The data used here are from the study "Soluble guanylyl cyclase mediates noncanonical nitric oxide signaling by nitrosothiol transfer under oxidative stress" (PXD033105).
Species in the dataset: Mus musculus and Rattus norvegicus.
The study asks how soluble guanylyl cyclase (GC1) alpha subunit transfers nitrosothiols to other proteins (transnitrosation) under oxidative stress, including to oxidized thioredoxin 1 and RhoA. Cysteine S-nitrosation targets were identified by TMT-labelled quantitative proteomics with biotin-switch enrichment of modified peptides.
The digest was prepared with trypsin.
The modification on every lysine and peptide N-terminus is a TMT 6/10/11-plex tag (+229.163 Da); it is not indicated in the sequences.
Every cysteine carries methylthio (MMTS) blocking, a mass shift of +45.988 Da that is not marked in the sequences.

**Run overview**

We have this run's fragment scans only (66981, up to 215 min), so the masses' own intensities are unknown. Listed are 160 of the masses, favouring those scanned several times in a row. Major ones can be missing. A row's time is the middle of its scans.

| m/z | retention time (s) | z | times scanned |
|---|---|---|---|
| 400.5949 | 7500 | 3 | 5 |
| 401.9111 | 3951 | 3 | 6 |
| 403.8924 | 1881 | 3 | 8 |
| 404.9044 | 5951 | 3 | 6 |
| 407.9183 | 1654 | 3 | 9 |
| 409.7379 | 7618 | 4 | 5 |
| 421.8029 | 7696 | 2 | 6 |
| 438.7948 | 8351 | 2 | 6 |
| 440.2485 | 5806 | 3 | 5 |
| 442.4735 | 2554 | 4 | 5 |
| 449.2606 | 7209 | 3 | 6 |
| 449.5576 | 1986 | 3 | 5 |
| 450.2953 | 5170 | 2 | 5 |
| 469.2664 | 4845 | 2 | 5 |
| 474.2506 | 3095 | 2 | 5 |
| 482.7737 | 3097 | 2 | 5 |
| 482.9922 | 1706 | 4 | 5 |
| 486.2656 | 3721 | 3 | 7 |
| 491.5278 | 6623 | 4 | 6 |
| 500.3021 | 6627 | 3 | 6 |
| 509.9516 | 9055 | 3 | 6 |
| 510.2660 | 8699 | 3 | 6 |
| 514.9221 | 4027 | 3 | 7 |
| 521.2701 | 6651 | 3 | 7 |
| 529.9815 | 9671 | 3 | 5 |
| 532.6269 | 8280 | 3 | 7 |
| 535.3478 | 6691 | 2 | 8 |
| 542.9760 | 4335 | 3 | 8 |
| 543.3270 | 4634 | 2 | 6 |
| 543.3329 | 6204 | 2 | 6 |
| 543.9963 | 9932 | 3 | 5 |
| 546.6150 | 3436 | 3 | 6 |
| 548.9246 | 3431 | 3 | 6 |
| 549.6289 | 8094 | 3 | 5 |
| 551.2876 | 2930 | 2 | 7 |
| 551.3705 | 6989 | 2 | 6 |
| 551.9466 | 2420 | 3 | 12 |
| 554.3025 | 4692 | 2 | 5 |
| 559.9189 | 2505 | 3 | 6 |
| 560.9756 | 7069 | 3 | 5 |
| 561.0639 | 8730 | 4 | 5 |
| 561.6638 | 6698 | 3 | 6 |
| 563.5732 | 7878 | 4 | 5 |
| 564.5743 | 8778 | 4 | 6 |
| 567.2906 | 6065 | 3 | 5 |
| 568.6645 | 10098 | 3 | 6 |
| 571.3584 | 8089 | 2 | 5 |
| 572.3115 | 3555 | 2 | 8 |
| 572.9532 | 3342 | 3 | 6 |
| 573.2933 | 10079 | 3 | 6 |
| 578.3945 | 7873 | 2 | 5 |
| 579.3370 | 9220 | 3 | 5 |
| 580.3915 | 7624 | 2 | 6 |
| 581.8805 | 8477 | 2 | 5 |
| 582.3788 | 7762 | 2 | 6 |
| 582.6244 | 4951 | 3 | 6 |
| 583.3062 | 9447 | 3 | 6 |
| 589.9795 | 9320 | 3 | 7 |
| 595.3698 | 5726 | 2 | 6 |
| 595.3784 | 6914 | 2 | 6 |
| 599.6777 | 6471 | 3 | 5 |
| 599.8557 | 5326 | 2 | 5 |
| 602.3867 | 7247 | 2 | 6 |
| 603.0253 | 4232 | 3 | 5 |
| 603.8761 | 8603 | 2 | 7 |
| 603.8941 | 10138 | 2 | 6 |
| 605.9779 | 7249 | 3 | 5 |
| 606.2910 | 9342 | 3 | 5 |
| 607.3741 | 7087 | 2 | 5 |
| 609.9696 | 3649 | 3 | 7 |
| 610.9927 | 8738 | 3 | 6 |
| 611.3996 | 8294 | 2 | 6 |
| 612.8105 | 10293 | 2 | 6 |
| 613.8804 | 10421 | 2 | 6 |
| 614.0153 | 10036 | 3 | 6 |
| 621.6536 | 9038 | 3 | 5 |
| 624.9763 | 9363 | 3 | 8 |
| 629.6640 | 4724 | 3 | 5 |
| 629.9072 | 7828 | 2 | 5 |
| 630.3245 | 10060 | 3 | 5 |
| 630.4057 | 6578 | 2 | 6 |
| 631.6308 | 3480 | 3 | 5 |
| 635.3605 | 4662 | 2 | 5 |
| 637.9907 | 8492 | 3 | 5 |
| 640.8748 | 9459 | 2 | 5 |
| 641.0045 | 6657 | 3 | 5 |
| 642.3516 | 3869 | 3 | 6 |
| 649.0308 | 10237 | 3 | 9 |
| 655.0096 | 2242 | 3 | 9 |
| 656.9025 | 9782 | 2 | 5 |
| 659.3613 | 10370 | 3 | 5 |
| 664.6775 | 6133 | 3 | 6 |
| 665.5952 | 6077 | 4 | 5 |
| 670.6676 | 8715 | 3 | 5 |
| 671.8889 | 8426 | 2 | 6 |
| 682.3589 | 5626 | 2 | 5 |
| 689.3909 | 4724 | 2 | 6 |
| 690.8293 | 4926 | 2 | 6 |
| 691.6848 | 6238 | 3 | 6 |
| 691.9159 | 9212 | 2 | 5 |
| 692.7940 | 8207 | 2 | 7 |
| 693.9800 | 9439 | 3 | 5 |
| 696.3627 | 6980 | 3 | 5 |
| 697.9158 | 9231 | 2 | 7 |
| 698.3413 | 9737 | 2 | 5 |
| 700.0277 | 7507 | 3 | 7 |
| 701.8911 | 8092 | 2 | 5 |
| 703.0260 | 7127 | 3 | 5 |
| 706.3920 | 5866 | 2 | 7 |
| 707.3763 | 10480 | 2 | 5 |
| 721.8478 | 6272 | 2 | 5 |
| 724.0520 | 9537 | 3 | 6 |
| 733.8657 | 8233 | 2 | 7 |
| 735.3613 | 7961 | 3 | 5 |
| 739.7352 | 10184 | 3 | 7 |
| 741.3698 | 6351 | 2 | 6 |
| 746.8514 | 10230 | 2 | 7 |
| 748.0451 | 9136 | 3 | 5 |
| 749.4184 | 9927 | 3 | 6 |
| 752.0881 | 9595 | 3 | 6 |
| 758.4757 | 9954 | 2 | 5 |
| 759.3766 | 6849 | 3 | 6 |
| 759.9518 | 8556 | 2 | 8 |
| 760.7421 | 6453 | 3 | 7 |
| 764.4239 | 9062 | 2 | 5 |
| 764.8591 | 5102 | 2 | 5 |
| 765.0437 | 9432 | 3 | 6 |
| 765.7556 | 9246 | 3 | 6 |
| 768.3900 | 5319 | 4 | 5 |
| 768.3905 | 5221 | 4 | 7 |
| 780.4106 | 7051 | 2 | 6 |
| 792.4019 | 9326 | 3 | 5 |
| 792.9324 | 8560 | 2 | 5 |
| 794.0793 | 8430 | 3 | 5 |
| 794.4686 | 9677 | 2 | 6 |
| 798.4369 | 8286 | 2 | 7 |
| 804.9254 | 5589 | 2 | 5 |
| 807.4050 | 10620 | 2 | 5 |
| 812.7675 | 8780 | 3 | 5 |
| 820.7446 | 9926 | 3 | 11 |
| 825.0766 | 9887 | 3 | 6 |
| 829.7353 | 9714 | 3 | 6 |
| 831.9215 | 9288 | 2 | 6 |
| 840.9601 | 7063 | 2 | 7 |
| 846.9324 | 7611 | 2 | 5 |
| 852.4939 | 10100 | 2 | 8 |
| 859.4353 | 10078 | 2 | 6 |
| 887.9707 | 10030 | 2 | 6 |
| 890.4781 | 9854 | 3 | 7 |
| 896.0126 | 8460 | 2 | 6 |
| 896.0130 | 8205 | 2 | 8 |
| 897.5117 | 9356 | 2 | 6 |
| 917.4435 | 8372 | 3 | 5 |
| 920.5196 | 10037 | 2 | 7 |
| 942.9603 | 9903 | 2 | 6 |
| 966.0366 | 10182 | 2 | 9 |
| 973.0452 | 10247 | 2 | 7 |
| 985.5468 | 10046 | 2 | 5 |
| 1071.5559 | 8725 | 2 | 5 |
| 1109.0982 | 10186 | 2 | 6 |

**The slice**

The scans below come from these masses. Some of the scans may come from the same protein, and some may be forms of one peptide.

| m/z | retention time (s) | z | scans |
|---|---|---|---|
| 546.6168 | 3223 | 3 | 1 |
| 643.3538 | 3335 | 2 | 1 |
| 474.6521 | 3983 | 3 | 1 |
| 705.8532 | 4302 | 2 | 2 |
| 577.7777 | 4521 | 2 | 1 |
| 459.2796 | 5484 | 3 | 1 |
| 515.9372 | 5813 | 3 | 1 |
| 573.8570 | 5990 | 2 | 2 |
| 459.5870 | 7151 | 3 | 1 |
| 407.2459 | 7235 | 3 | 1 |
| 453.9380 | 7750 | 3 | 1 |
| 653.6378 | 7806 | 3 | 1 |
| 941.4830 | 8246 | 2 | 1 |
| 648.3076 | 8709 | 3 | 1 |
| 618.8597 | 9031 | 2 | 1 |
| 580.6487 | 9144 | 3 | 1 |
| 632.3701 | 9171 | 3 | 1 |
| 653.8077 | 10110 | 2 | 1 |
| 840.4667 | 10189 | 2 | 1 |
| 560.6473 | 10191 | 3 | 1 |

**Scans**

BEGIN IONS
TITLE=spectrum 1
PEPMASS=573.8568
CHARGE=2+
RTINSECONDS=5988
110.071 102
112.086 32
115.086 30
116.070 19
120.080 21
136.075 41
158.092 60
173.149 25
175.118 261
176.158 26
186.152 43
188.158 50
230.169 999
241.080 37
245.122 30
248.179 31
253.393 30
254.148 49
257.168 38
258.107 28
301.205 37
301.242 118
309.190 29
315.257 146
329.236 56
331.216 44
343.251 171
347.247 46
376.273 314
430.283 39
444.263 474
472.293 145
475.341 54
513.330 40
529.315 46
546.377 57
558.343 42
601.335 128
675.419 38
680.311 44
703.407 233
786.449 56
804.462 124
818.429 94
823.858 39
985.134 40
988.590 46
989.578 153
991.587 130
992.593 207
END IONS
Ions assigned: none
Sequence: no peptide assigned

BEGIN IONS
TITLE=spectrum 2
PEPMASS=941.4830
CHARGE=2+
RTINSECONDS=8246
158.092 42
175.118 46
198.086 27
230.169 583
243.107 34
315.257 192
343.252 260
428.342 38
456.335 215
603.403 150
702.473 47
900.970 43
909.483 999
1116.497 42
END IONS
Ions assigned: 175.118 = y(1) +R; 343.252 = b(1) +I; 456.335 = b(2) +L; 603.403 = b(3) +F; 702.473 = b(4) +V; 158.092 = y(1)-17; 1116.497 = y(11)-64; 315.257 = a(1); 428.342 = a(2); 909.483 = p-64^2; 230.169 = intact tag
Sequence: ILFVNQGSEM(+15.99)ASQGR (90%)
Protein: Ufm1-specific protease 2 (Ufsp2, Q5XIB4, Rattus norvegicus)

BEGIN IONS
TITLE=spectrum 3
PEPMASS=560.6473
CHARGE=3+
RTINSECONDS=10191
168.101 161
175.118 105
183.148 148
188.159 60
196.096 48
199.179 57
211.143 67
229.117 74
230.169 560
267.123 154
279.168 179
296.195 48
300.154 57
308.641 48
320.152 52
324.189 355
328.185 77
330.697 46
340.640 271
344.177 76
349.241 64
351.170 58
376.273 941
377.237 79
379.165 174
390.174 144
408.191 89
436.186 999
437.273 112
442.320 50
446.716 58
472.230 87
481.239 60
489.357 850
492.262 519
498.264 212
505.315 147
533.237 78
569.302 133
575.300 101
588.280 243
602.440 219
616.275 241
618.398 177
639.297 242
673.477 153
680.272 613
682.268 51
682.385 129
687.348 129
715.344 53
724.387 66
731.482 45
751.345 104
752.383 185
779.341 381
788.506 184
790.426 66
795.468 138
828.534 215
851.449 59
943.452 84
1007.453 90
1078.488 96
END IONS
Ions assigned: 376.273 = y(1) +K; 489.357 = y(2) +I; 602.440 = y(3) +L; 673.477 = y(4) +A; 788.506 = y(5) +D; 379.165 = b(1) +C; 436.186 = b(2) +G; 533.237 = b(3) +P; 680.272 = b(4) +M(+15.99); 779.341 = b(5) +V; 1007.453 = b(7) +LD; 1078.488 = b(8) +A; 616.275 = b(4)-64; 715.344 = b(5)-64; 943.452 = b(7)-64; 351.170 = a(1); 408.191 = a(2); 751.345 = a(5); 229.117 = internal LD; 300.154 = internal LDA; 328.185 = internal VLD; 230.169 = intact tag
Sequence: CGPM(+15.99)VLDALIK (99%)
Protein: Succinate dehydrogenase [ubiquinone] iron-sulfur subunit, mitochondrial (Sdhb, P21913, Rattus norvegicus)

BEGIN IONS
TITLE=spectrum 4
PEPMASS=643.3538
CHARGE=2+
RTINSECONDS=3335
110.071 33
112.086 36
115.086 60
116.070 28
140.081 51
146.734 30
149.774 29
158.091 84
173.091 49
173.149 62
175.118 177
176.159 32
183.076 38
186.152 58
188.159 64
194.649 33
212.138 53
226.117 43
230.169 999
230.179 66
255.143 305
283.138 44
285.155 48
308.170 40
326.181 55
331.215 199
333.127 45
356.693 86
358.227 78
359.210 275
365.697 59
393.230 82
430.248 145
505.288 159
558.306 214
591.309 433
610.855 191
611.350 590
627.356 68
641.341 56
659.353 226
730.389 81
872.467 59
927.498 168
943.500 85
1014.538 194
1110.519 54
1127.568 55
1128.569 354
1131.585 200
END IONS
Ions assigned: 175.118 = y(1) +R; 627.356 = y(7); 927.498 = y(10) +AQT; 359.210 = b(1) +E; 430.248 = b(2) +A; 558.306 = b(3) +Q; 659.353 = b(4) +T; 730.389 = b(5) +A; 872.467 = b(7) +AA; 943.500 = b(8) +A; 1014.538 = b(9) +A; 158.091 = y(1)-17; 255.143 = y(2)-17; 326.181 = y(3)-17; 641.341 = b(4)-18; 331.215 = a(1); 285.155 = internal AAAA; 112.086 = imm(R-17); 230.169 = intact tag
Sequence: EAQTAAAAAPR (99%)
Protein: Succinate dehydrogenase [ubiquinone] iron-sulfur subunit, mitochondrial (Sdhb, P21913, Rattus norvegicus)

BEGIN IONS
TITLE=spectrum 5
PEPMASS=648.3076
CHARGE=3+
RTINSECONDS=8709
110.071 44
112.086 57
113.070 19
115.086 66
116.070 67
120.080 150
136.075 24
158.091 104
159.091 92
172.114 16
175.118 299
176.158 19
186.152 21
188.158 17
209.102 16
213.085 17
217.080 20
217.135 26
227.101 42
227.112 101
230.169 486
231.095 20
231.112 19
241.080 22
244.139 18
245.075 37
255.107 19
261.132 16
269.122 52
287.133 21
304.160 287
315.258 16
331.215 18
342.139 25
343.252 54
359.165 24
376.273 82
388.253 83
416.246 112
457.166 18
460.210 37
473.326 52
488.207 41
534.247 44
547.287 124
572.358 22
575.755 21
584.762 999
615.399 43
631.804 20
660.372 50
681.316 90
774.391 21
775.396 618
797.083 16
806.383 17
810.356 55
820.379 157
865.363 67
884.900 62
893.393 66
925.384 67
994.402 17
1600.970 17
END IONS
Ions assigned: 175.118 = y(1) +R; 304.160 = y(2) +E; 534.247 = y(4) +TE; 681.316 = y(5) +F; 810.356 = y(6) +E; 925.384 = y(7) +D; 584.762 = y(9)^2 +SR; 416.246 = b(1) +W; 547.287 = b(2) +M; 660.372 = b(3) +I; 775.396 = b(4) +D; 631.804 = b(8)^2; 820.379 = b(11)^2 +FTE; 884.900 = b(12)^2 +E; 158.091 = y(1)-17; 287.133 = y(2)-17; 575.755 = y(9)-18^2; 388.253 = a(1); 213.085 = internal TE-18; 217.080 = internal DE-28; 231.095 = internal TE; 244.139 = internal SR; 245.075 = internal DE; 359.165 = internal DSR; 488.207 = internal SRDE; 112.086 = imm(R-17); 120.080 = imm(F); 159.091 = imm(W); 230.169 = intact tag
Sequence: WMIDSRDEFTEER (99%)
Protein: Succinate dehydrogenase [ubiquinone] iron-sulfur subunit, mitochondrial (Sdhb, P21913, Rattus norvegicus)

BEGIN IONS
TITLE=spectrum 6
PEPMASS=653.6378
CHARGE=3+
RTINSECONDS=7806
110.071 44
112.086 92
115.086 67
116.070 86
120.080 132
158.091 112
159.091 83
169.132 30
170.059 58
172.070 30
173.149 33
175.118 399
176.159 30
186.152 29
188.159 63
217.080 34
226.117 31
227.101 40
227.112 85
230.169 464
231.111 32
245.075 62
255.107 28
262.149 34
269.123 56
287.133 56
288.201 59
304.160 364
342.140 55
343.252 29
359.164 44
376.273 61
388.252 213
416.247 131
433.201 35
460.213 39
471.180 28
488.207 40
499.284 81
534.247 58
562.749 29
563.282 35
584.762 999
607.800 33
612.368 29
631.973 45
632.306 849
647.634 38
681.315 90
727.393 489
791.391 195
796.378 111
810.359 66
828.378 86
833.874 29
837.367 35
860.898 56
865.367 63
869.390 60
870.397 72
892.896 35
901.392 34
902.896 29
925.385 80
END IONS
Compared with scan 5, this peptide measures about 15.99 Da heavier. Recurring here: that scan's b(1), y(1), y(2), y(4), y(5), y(6), y(7) and y(9)^2. Shifted by that mass, divided by the ion's charge: that scan's b(2) to 563.282, b(4) to 791.391, b(11)^2 to 828.378, b(12)^2 to 892.896.
Ions assigned: 175.118 = y(1) +R; 304.160 = y(2) +E; 433.201 = y(3) +E; 534.247 = y(4) +T; 681.315 = y(5) +F; 810.359 = y(6) +E; 925.385 = y(7) +D; 584.762 = y(9)^2 +SR; 416.247 = b(1) +W; 563.282 = b(2) +M(+15.99); 791.391 = b(4) +ID; 828.378 = b(11)^2; 892.896 = b(12)^2 +E; 158.091 = y(1)-17; 287.133 = y(2)-17; 499.284 = b(2)-64; 612.368 = b(3)-64; 727.393 = b(4)-64; 388.252 = a(1); 632.306 = p-64^3; 647.634 = p-18^3; 217.080 = internal DE-28; 245.075 = internal DE; 359.164 = internal DSR; 488.207 = internal SRDE; 112.086 = imm(R-17); 120.080 = imm(F); 159.091 = imm(W); 230.169 = intact tag
Sequence: WM(+15.99)IDSRDEFTEER (99%)
Protein: Succinate dehydrogenase [ubiquinone] iron-sulfur subunit, mitochondrial (Sdhb, P21913, Rattus norvegicus)

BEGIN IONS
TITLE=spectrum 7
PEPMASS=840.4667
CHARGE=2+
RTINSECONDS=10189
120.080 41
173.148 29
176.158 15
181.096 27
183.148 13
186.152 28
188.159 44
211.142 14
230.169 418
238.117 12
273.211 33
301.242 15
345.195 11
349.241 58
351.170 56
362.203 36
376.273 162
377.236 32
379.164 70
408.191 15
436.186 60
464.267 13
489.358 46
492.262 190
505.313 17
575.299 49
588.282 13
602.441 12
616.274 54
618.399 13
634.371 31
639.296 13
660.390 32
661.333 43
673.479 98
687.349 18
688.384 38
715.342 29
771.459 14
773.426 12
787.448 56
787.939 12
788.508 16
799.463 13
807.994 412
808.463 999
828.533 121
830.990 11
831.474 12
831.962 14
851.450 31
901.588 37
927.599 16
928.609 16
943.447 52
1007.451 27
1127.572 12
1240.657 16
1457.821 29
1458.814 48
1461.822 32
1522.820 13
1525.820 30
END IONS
The same neutral mass as scan 3, in a different charge state and at about the same time. Recurring here: that scan's b(1), b(2), b(7), y(1), y(2), y(3), y(4) and y(5).
Ions assigned: 376.273 = y(1) +K; 489.358 = y(2) +I; 602.441 = y(3) +L; 673.479 = y(4) +A; 788.508 = y(5) +D; 901.588 = y(6) +L; 379.164 = b(1) +C; 436.186 = b(2) +G; 1007.451 = b(7); 616.274 = b(4)-64; 715.342 = b(5)-64; 943.447 = b(7)-64; 1127.572 = b(9)-64; 1240.657 = b(10)-64; 351.170 = a(1); 408.191 = a(2); 808.463 = p-64^2; 230.169 = intact tag
Sequence: CGPM(+15.99)VLDALIK (99%)
Protein: Succinate dehydrogenase [ubiquinone] iron-sulfur subunit, mitochondrial (Sdhb, P21913, Rattus norvegicus)

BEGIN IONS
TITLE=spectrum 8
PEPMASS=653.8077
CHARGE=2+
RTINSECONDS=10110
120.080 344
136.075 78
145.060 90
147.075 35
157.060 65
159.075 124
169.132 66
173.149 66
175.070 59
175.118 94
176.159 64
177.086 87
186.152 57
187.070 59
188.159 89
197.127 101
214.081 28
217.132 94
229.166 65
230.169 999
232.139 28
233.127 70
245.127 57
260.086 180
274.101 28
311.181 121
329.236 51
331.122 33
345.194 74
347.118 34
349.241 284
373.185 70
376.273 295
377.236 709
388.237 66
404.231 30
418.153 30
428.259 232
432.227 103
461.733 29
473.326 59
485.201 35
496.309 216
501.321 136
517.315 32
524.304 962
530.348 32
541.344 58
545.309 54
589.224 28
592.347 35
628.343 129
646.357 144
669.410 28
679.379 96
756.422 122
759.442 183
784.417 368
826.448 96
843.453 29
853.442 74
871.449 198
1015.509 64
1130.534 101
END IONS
Ions assigned: 177.086 = y(2) +AS; 377.236 = b(1) +F; 524.304 = b(2) +F; 784.417 = b(4) +PY; 871.449 = b(5) +S; 1015.509 = b(7) +SG; 1130.534 = b(8) +D; 159.075 = y(2)-18; 274.101 = y(3)-18; 331.122 = y(4)-18; 418.153 = y(5)-18; 853.442 = b(5)-18; 349.241 = a(1); 496.309 = a(2); 756.422 = a(4); 843.453 = a(5); 145.060 = internal SG; 147.075 = internal SS-28; 157.060 = internal SS-18; 175.070 = internal SS; 187.070 = internal DA; 217.132 = internal FP-28; 245.127 = internal FP; 260.086 = internal SGD; 347.118 = internal SSGD; 120.080 = imm(F); 136.075 = imm(Y); 230.169 = intact tag
Sequence: FFPYSSGDAS (99%)
Protein: Serine/threonine-protein kinase 10 (Stk10, E9PTG8, Rattus norvegicus)

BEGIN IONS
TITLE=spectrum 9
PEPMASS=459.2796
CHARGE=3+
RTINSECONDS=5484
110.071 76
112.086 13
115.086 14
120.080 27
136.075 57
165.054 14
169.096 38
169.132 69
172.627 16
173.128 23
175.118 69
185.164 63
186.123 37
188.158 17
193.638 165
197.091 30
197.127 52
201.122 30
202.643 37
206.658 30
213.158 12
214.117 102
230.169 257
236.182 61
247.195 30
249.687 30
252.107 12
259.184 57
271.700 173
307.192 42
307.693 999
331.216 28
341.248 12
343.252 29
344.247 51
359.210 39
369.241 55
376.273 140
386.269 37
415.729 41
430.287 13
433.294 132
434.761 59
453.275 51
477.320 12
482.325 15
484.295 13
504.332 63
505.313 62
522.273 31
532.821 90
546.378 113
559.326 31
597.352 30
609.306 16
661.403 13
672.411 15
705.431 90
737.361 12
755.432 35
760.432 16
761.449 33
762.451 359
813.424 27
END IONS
Ions assigned: 376.273 = y(1) +K; 433.294 = y(2) +G; 546.378 = y(3) +L; 661.403 = y(4) +D; 762.451 = y(5) +T; 386.269 = b(1) +R; 193.638 = b(1)^2; 307.693 = b(3)^2 +ID; 415.729 = b(5)^2 +TD; 482.325 = b(2)-17; 597.352 = b(3)-17; 813.424 = b(5)-17; 453.275 = p-18^3; 112.086 = imm(R-17); 230.169 = intact tag
Sequence: RIDTDLGK (99%)
Protein: Succinate dehydrogenase [ubiquinone] iron-sulfur subunit, mitochondrial (Sdhb, P21913, Rattus norvegicus)

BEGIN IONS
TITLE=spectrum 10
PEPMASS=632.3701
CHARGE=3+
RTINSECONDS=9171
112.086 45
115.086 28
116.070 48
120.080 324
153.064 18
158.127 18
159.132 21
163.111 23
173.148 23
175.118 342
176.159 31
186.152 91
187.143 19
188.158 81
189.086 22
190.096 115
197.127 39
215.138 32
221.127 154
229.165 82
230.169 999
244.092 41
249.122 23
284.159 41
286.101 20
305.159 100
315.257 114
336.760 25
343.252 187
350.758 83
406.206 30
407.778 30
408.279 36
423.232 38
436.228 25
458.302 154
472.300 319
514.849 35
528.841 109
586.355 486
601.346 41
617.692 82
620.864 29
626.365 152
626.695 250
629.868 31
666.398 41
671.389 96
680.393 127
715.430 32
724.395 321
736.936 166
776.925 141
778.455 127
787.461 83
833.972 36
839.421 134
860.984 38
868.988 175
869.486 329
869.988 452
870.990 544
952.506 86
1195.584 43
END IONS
Ions assigned: 175.118 = y(1) +R; 423.232 = y(3) +TF; 724.395 = y(6) +STL; 839.421 = y(7) +D; 952.506 = y(8) +I; 1195.584 = y(10) +NE; 776.925 = y(11)^2 +K; 343.252 = b(1) +I; 350.758 = b(2)^2 +K; 407.778 = b(3)^2 +N; 472.300 = b(4)^2 +E; 528.841 = b(5)^2 +I; 586.355 = b(6)^2 +D; 629.868 = b(7)^2 +S; 680.393 = b(8)^2 +T; 736.936 = b(9)^2 +L; 787.461 = b(10)^2 +T; 305.159 = y(2)-17; 406.206 = y(3)-17; 620.864 = b(7)-18^2; 671.389 = b(8)-18^2; 778.455 = b(10)-18^2; 315.257 = a(1); 626.365 = p-18^3; 626.695 = p-17^3; 187.143 = internal TL-28; 189.086 = internal ST; 197.127 = internal TL-18; 215.138 = internal TL; 221.127 = internal TF-28; 244.092 = internal NE; 249.122 = internal TF; 601.346 = internal KNE; 112.086 = imm(R-17); 120.080 = imm(F); 230.169 = intact tag
Sequence: IKNEIDSTLTFR (99%)
Protein: Succinate dehydrogenase [ubiquinone] iron-sulfur subunit, mitochondrial (Sdhb, P21913, Rattus norvegicus)

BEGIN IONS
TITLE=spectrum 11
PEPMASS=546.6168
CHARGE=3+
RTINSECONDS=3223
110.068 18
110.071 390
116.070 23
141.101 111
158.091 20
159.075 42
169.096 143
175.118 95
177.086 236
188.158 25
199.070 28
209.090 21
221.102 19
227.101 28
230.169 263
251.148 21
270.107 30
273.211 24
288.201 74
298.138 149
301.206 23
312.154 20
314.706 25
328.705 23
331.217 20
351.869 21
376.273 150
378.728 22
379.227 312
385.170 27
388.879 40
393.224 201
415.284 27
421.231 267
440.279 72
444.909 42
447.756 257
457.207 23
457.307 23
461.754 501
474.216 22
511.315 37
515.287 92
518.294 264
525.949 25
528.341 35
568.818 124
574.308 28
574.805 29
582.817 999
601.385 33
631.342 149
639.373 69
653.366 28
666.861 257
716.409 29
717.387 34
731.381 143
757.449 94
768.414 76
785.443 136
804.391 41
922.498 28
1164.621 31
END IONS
Ions assigned: 177.086 = y(2) +SA; 474.216 = y(5) +PAE; 301.206 = b(1) +A; 457.307 = b(2) +R; 528.341 = b(3) +A; 328.705 = b(4)^2 +Q; 785.443 = b(5) +E; 393.224 = b(5)^2; 922.498 = b(6) +H; 461.754 = b(6)^2; 518.294 = b(7)^2 +L; 1164.621 = b(8) +E; 582.817 = b(8)^2; 631.342 = b(9)^2 +P; 666.861 = b(10)^2 +A; 731.381 = b(11)^2 +E; 159.075 = y(2)-18; 440.279 = b(2)-17; 511.315 = b(3)-17; 639.373 = b(4)-17; 768.414 = b(5)-17; 574.308 = b(8)-17^2; 273.211 = a(1); 757.449 = a(5); 141.101 = internal PA-28; 169.096 = internal PA; 209.090 = internal EP-18; 227.101 = internal EP; 251.148 = internal HL; 298.138 = internal EPA; 385.170 = internal PAES; 110.071 = imm(H); 230.169 = intact tag; 574.805 = b(8)-17^2 13C
Sequence: ARAQEHLEPAESA (99%)
Protein: Ubiquinone biosynthesis O-methyltransferase, mitochondrial (Coq3, Q63159, Rattus norvegicus)

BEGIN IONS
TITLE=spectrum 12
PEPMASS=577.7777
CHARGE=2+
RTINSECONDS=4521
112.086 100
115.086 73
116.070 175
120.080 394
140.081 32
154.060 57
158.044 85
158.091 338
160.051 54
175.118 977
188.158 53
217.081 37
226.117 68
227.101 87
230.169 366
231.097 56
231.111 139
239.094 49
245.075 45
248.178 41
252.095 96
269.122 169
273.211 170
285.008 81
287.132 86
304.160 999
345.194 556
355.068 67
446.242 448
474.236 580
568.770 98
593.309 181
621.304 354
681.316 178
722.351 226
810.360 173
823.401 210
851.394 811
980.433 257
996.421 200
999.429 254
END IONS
Relative to scan 5, the neutral mass is about 788.36 Da lighter. Shared peaks include that scan's y(1), y(2), y(5) and y(6).
Ions assigned: 175.118 = y(1) +R; 304.160 = y(2) +E; 681.316 = y(5) +FTE; 810.360 = y(6) +E; 345.194 = b(1) +D; 474.236 = b(2) +E; 621.304 = b(3) +F; 722.351 = b(4) +T; 851.394 = b(5) +E; 980.433 = b(6) +E; 158.091 = y(1)-17; 287.132 = y(2)-17; 446.242 = a(2); 593.309 = a(3); 823.401 = a(5); 568.770 = p-18^2; 231.097 = internal TE; 112.086 = imm(R-17); 120.080 = imm(F); 230.169 = intact tag
Sequence: DEFTEER (99%)
Protein: Succinate dehydrogenase [ubiquinone] iron-sulfur subunit, mitochondrial (Sdhb, P21913, Rattus norvegicus)

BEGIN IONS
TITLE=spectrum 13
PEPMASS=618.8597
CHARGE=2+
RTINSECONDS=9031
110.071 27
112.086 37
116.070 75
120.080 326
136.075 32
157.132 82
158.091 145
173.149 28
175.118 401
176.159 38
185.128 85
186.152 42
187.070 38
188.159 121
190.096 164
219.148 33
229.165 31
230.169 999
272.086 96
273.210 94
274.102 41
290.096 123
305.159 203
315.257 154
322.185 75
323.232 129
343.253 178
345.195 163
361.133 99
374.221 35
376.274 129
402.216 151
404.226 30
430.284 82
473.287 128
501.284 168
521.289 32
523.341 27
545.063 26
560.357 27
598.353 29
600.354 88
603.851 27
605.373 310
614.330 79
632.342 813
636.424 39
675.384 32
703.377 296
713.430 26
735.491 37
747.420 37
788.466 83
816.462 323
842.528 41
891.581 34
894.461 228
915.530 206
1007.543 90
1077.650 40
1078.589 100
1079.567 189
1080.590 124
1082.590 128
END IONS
Ions assigned: 175.118 = y(1) +R; 322.185 = y(2) +F; 605.373 = y(5) +ALV; 894.461 = y(8) +SSD; 343.253 = b(1) +L; 430.284 = b(2) +S; 632.342 = b(4) +SD; 703.377 = b(5) +A; 816.462 = b(6) +L; 915.530 = b(7) +V; 158.091 = y(1)-17; 305.159 = y(2)-17; 614.330 = b(4)-18; 315.257 = a(1); 675.384 = a(5); 788.466 = a(6); 157.132 = internal AL-28; 185.128 = internal AL; 187.070 = internal DA; 272.086 = internal SSD-18; 274.102 = internal SDA; 290.096 = internal SSD; 361.133 = internal SSDA; 112.086 = imm(R-17); 120.080 = imm(F); 230.169 = intact tag
Sequence: LSSDALVFR (99%)
Protein: Ufm1-specific protease 2 (Ufsp2, Q5XIB4, Rattus norvegicus)
Likely interfering peptide: DGVVLFK (2+, m/z 618.39): 376.274 = y(1); 402.216 = b(2); 501.284 = b(3); 523.341 = y(2); 600.354 = b(4); 636.424 = y(3); 735.491 = y(4); 891.581 = y(6)

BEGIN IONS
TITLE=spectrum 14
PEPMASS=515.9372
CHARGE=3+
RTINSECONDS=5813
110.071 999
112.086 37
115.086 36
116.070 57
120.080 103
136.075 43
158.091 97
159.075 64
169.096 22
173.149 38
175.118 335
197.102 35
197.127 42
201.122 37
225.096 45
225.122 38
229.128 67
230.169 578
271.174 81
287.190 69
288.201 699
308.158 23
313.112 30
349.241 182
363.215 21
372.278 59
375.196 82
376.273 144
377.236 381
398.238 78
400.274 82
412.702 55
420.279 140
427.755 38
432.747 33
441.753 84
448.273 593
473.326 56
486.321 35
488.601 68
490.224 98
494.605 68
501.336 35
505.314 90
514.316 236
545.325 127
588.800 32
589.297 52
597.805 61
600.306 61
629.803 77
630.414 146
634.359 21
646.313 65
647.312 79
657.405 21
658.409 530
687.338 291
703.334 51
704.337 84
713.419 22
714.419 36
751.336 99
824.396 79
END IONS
Ions assigned: 175.118 = y(1) +R; 288.201 = y(2) +L; 751.336 = y(6); 377.236 = b(1) +F; 448.273 = b(2) +A; 545.325 = b(3) +P; 658.409 = b(4) +L; 398.238 = b(5)^2 +H; 441.753 = b(6)^2 +S; 629.803 = b(9)^2 +M(+15.99)ND; 158.091 = y(1)-17; 271.174 = y(2)-17; 600.306 = y(5)-64; 687.338 = y(6)-64; 824.396 = y(7)-64; 432.747 = b(6)-18^2; 349.241 = a(1); 420.279 = a(2); 630.414 = a(4); 494.605 = p-64^3; 169.096 = internal AP; 197.102 = internal HS-28; 225.096 = internal HS; 110.071 = imm(H); 112.086 = imm(R-17); 120.080 = imm(F); 230.169 = intact tag
Sequence: FAPLHSM(+15.99)NDLR (99%)
Protein: Ubiquinone biosynthesis O-methyltransferase, mitochondrial (Coq3, Q63159, Rattus norvegicus)

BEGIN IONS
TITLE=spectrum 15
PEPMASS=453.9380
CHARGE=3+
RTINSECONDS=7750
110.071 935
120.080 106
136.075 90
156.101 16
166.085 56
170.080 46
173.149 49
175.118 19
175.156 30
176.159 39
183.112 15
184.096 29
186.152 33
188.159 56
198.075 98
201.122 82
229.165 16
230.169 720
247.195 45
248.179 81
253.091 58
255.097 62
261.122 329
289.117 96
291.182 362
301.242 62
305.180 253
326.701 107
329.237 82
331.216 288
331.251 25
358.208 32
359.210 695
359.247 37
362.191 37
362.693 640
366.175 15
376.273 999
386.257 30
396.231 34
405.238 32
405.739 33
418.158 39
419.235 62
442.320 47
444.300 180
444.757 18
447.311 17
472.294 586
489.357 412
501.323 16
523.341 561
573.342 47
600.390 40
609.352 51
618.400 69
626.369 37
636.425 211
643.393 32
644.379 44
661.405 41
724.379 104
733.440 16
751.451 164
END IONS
Ions assigned: 376.273 = y(1) +K; 523.341 = y(2) +F; 636.425 = y(3) +L; 751.451 = y(4) +D; 444.757 = y(5)^2 +H; 359.210 = b(1) +E; 472.294 = b(2) +L; 609.352 = b(3) +H; 305.180 = b(3)^2; 724.379 = b(4) +D; 362.693 = b(4)^2; 419.235 = b(5)^2 +L; 359.247 = y(1)-17; 733.440 = y(4)-18; 331.216 = a(1); 444.300 = a(2); 253.091 = internal HD; 366.175 = internal LHD; 110.071 = imm(H); 120.080 = imm(F); 230.169 = intact tag
Sequence: ELHDLFK (99%)
Protein: Ufm1-specific protease 2 (Ufsp2, Q5XIB4, Rattus norvegicus)

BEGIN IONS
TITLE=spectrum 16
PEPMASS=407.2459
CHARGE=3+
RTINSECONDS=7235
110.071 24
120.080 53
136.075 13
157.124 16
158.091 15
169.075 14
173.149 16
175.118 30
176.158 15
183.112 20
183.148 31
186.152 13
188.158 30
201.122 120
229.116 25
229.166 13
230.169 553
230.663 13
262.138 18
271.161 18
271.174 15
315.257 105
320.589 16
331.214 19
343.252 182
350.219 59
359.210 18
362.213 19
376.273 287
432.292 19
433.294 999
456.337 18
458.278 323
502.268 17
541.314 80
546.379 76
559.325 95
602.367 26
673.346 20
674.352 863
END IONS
Compared with scan 9, this peptide measures about 156.10 Da lighter. Recurring here: that scan's y(1), y(2) and y(3).
Ions assigned: 376.273 = y(1) +K; 433.294 = y(2) +G; 546.379 = y(3) +L; 343.252 = b(1) +I; 458.278 = b(2) +D; 559.325 = b(3) +T; 674.352 = b(4) +D; 541.314 = b(3)-18; 315.257 = a(1); 201.122 = internal DL-28; 229.116 = internal DL; 230.169 = intact tag
Sequence: IDTDLGK (90%)
Protein: Succinate dehydrogenase [ubiquinone] iron-sulfur subunit, mitochondrial (Sdhb, P21913, Rattus norvegicus)

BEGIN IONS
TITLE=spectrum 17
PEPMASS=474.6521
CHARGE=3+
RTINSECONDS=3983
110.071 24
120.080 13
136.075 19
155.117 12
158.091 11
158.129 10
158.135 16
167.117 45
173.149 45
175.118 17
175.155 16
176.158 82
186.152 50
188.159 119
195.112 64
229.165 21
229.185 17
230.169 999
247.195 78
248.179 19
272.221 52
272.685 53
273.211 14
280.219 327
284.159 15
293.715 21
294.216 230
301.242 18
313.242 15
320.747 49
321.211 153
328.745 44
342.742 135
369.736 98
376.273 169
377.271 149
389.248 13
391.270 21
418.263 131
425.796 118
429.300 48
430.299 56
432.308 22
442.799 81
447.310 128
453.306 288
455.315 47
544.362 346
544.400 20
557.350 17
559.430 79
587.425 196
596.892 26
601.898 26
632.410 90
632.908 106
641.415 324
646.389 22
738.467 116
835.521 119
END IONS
Ions assigned: 376.273 = y(1) +K; 447.310 = y(2) +A; 544.362 = y(3) +P; 272.685 = y(3)^2; 641.415 = y(4) +P; 321.211 = y(4)^2; 738.467 = y(5) +P; 369.736 = y(5)^2; 835.521 = y(6) +P; 418.263 = y(6)^2; 587.425 = b(1) +K; 294.216 = b(1)^2; 342.742 = b(2)^2 +P; 391.270 = b(3)^2 +P; 429.300 = y(2)-18; 559.430 = a(1); 167.117 = internal PP-28; 195.112 = internal PP; 230.169 = intact tag
Sequence: KPPPPAK (99%)
Protein: CD2-associated protein (Cd2ap, F1LRS8, Rattus norvegicus) (or a close relative)

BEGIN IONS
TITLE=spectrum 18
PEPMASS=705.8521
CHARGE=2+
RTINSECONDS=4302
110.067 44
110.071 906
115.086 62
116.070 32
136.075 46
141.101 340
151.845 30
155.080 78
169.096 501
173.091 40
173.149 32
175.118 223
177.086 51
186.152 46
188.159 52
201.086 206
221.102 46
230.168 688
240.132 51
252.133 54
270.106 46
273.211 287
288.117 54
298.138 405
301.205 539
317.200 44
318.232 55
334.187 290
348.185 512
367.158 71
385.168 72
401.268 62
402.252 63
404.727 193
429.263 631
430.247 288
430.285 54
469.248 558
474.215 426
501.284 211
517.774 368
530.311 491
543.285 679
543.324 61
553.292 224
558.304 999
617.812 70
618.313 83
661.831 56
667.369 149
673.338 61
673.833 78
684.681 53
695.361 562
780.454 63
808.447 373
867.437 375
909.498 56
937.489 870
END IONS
Relative to scan 11, the neutral mass is about 227.14 Da lighter. Recurring here: that scan's b(1), y(2) and y(5). Shifted by that mass, divided by the ion's charge: scan 11's b(5) to 558.304 (b(3) here), b(6) to 695.361 (b(4) here), b(7)^2 to 404.727 (b(5)^2 here), b(8) to 937.489 (b(6) here), b(8)^2 to 469.248 (b(6)^2 here).
Ions assigned: 177.086 = y(2) +SA; 474.215 = y(5) +PAE; 301.205 = b(1) +A; 429.263 = b(2) +Q; 558.304 = b(3) +E; 695.361 = b(4) +H; 808.447 = b(5) +L; 404.727 = b(5)^2; 937.489 = b(6) +E; 469.248 = b(6)^2; 517.774 = b(7)^2 +P; 553.292 = b(8)^2 +A; 617.812 = b(9)^2 +E; 288.117 = y(3)-18; 273.211 = a(1); 401.268 = a(2); 530.311 = a(3); 667.369 = a(4); 780.454 = a(5); 909.498 = a(6); 141.101 = internal PA-28; 169.096 = internal PA; 173.091 = internal AE-28; 201.086 = internal AE; 298.138 = internal EPA; 385.168 = internal PAES; 110.071 = imm(H); 230.168 = intact tag; 618.313 = b(9)^2 13C
Sequence: AQEHLEPAESA (99%)
Protein: Ubiquinone biosynthesis O-methyltransferase, mitochondrial (Coq3, Q63159, Rattus norvegicus)

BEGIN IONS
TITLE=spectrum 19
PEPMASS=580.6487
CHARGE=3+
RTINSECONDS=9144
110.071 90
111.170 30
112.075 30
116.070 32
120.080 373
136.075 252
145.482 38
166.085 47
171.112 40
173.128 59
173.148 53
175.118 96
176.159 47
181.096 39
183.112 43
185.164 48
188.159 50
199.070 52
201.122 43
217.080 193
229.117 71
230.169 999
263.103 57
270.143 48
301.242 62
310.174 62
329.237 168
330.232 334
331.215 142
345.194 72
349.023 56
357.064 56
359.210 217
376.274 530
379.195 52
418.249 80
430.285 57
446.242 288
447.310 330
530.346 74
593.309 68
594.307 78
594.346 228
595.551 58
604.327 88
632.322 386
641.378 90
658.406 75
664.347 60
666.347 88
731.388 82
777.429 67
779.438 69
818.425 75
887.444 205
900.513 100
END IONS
Ions assigned: 376.274 = y(1) +K; 447.310 = y(2) +A; 594.346 = y(3) +M(+15.99); 418.249 = y(5)^2 +LQ; 359.210 = b(1) +E; 446.242 = b(2) +S; 632.322 = b(3) +W; 731.388 = b(4) +V; 818.425 = b(5) +S; 430.285 = y(2)-17; 530.346 = y(3)-64; 658.406 = y(4)-64; 887.444 = b(6)-18; 331.215 = a(1); 604.327 = a(3); 230.169 = intact tag
Sequence: ESWVSSLQM(+15.99)AK (99%)
Protein: Rho guanine nucleotide exchange factor 10 (Arhgef10, Q8C033, Mus musculus)

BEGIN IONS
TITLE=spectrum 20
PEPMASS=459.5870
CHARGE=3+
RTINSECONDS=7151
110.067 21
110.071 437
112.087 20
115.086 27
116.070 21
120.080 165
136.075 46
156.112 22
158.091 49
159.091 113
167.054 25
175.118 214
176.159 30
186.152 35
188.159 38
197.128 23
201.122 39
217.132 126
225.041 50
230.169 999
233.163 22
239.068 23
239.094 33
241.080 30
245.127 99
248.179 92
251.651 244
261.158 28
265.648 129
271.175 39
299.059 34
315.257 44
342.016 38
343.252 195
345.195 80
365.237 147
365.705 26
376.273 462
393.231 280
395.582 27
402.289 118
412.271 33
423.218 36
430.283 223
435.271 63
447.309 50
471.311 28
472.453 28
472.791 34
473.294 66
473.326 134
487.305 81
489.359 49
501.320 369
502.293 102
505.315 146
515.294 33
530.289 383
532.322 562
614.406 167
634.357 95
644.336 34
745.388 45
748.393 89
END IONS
Ions assigned: 175.118 = y(1) +R; 435.271 = y(3) +FI; 532.322 = y(4) +P; 748.393 = y(6) +TD; 393.231 = b(1) +Y; 530.289 = b(2) +H; 265.648 = b(2)^2; 365.705 = b(4)^2 +VT; 423.218 = b(5)^2 +D; 158.091 = y(1)-17; 271.175 = y(2)-17; 515.294 = y(4)-17; 365.237 = a(1); 502.293 = a(2); 110.071 = imm(H); 112.087 = imm(R-17); 120.080 = imm(F); 136.075 = imm(Y); 230.169 = intact tag
Sequence: YHVTDPFIR (99%)
Protein: WD and tetratricopeptide repeats protein 1 (Wdtc1, Q80ZK9, Mus musculus)

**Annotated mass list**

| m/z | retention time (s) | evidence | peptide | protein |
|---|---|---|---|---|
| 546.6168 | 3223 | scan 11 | ARAQEHLEPAESA | Coq3 |
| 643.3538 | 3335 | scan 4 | EAQTAAAAAPR | Sdhb |
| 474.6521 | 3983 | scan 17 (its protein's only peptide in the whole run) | KPPPPAK | Cd2ap (or a close relative) (rests on one peptide) |
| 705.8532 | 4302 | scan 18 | AQEHLEPAESA | Coq3 |
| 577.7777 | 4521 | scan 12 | DEFTEER | Sdhb |
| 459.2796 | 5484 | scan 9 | RIDTDLGK | Sdhb |
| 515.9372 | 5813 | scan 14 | FAPLHSM(+15.99)NDLR | Coq3 |
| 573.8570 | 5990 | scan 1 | unknown | - |
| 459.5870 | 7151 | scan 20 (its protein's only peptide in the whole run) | YHVTDPFIR | Wdtc1 (rests on one peptide) |
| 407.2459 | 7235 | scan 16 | IDTDLGK | Sdhb |
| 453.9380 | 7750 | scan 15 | ELHDLFK | Ufsp2 |
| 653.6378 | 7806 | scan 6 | WM(+15.99)IDSRDEFTEER | Sdhb |
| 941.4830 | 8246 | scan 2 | ILFVNQGSEM(+15.99)ASQGR | Ufsp2 |
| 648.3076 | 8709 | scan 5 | WMIDSRDEFTEER | Sdhb |
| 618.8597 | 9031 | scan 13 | LSSDALVFR | Ufsp2 |
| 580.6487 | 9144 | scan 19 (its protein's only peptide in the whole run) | ESWVSSLQM(+15.99)AK | Arhgef10 (rests on one peptide) |
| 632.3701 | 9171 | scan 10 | IKNEIDSTLTFR | Sdhb |
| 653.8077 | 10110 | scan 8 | FFPYSSGDAS | Stk10 |
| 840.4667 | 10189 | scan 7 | CGPM(+15.99)VLDALIK | Sdhb |
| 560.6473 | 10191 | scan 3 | CGPM(+15.99)VLDALIK | Sdhb |

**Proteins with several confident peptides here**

- Scans 2, 13 and 15: 3 peptides of Ufm1-specific protease 2 (Ufsp2, Q5XIB4, Rattus norvegicus). These scans cover residues 40-48, 221-227 and 362-376 of its 461 residues.
- Scans 3, 4, 5, 6, 7, 9, 10, 12 and 16: 7 peptides of Succinate dehydrogenase [ubiquinone] iron-sulfur subunit, mitochondrial (Sdhb, P21913, Rattus norvegicus). These scans cover residues 30-40, 70-92, 118-125 and 220-232 of its 282 residues.
- Scans 11, 14 and 18: 3 peptides of Ubiquinone biosynthesis O-methyltransferase, mitochondrial (Coq3, Q63159, Rattus norvegicus). These scans cover residues 114-124 and 333-345 of its 345 residues.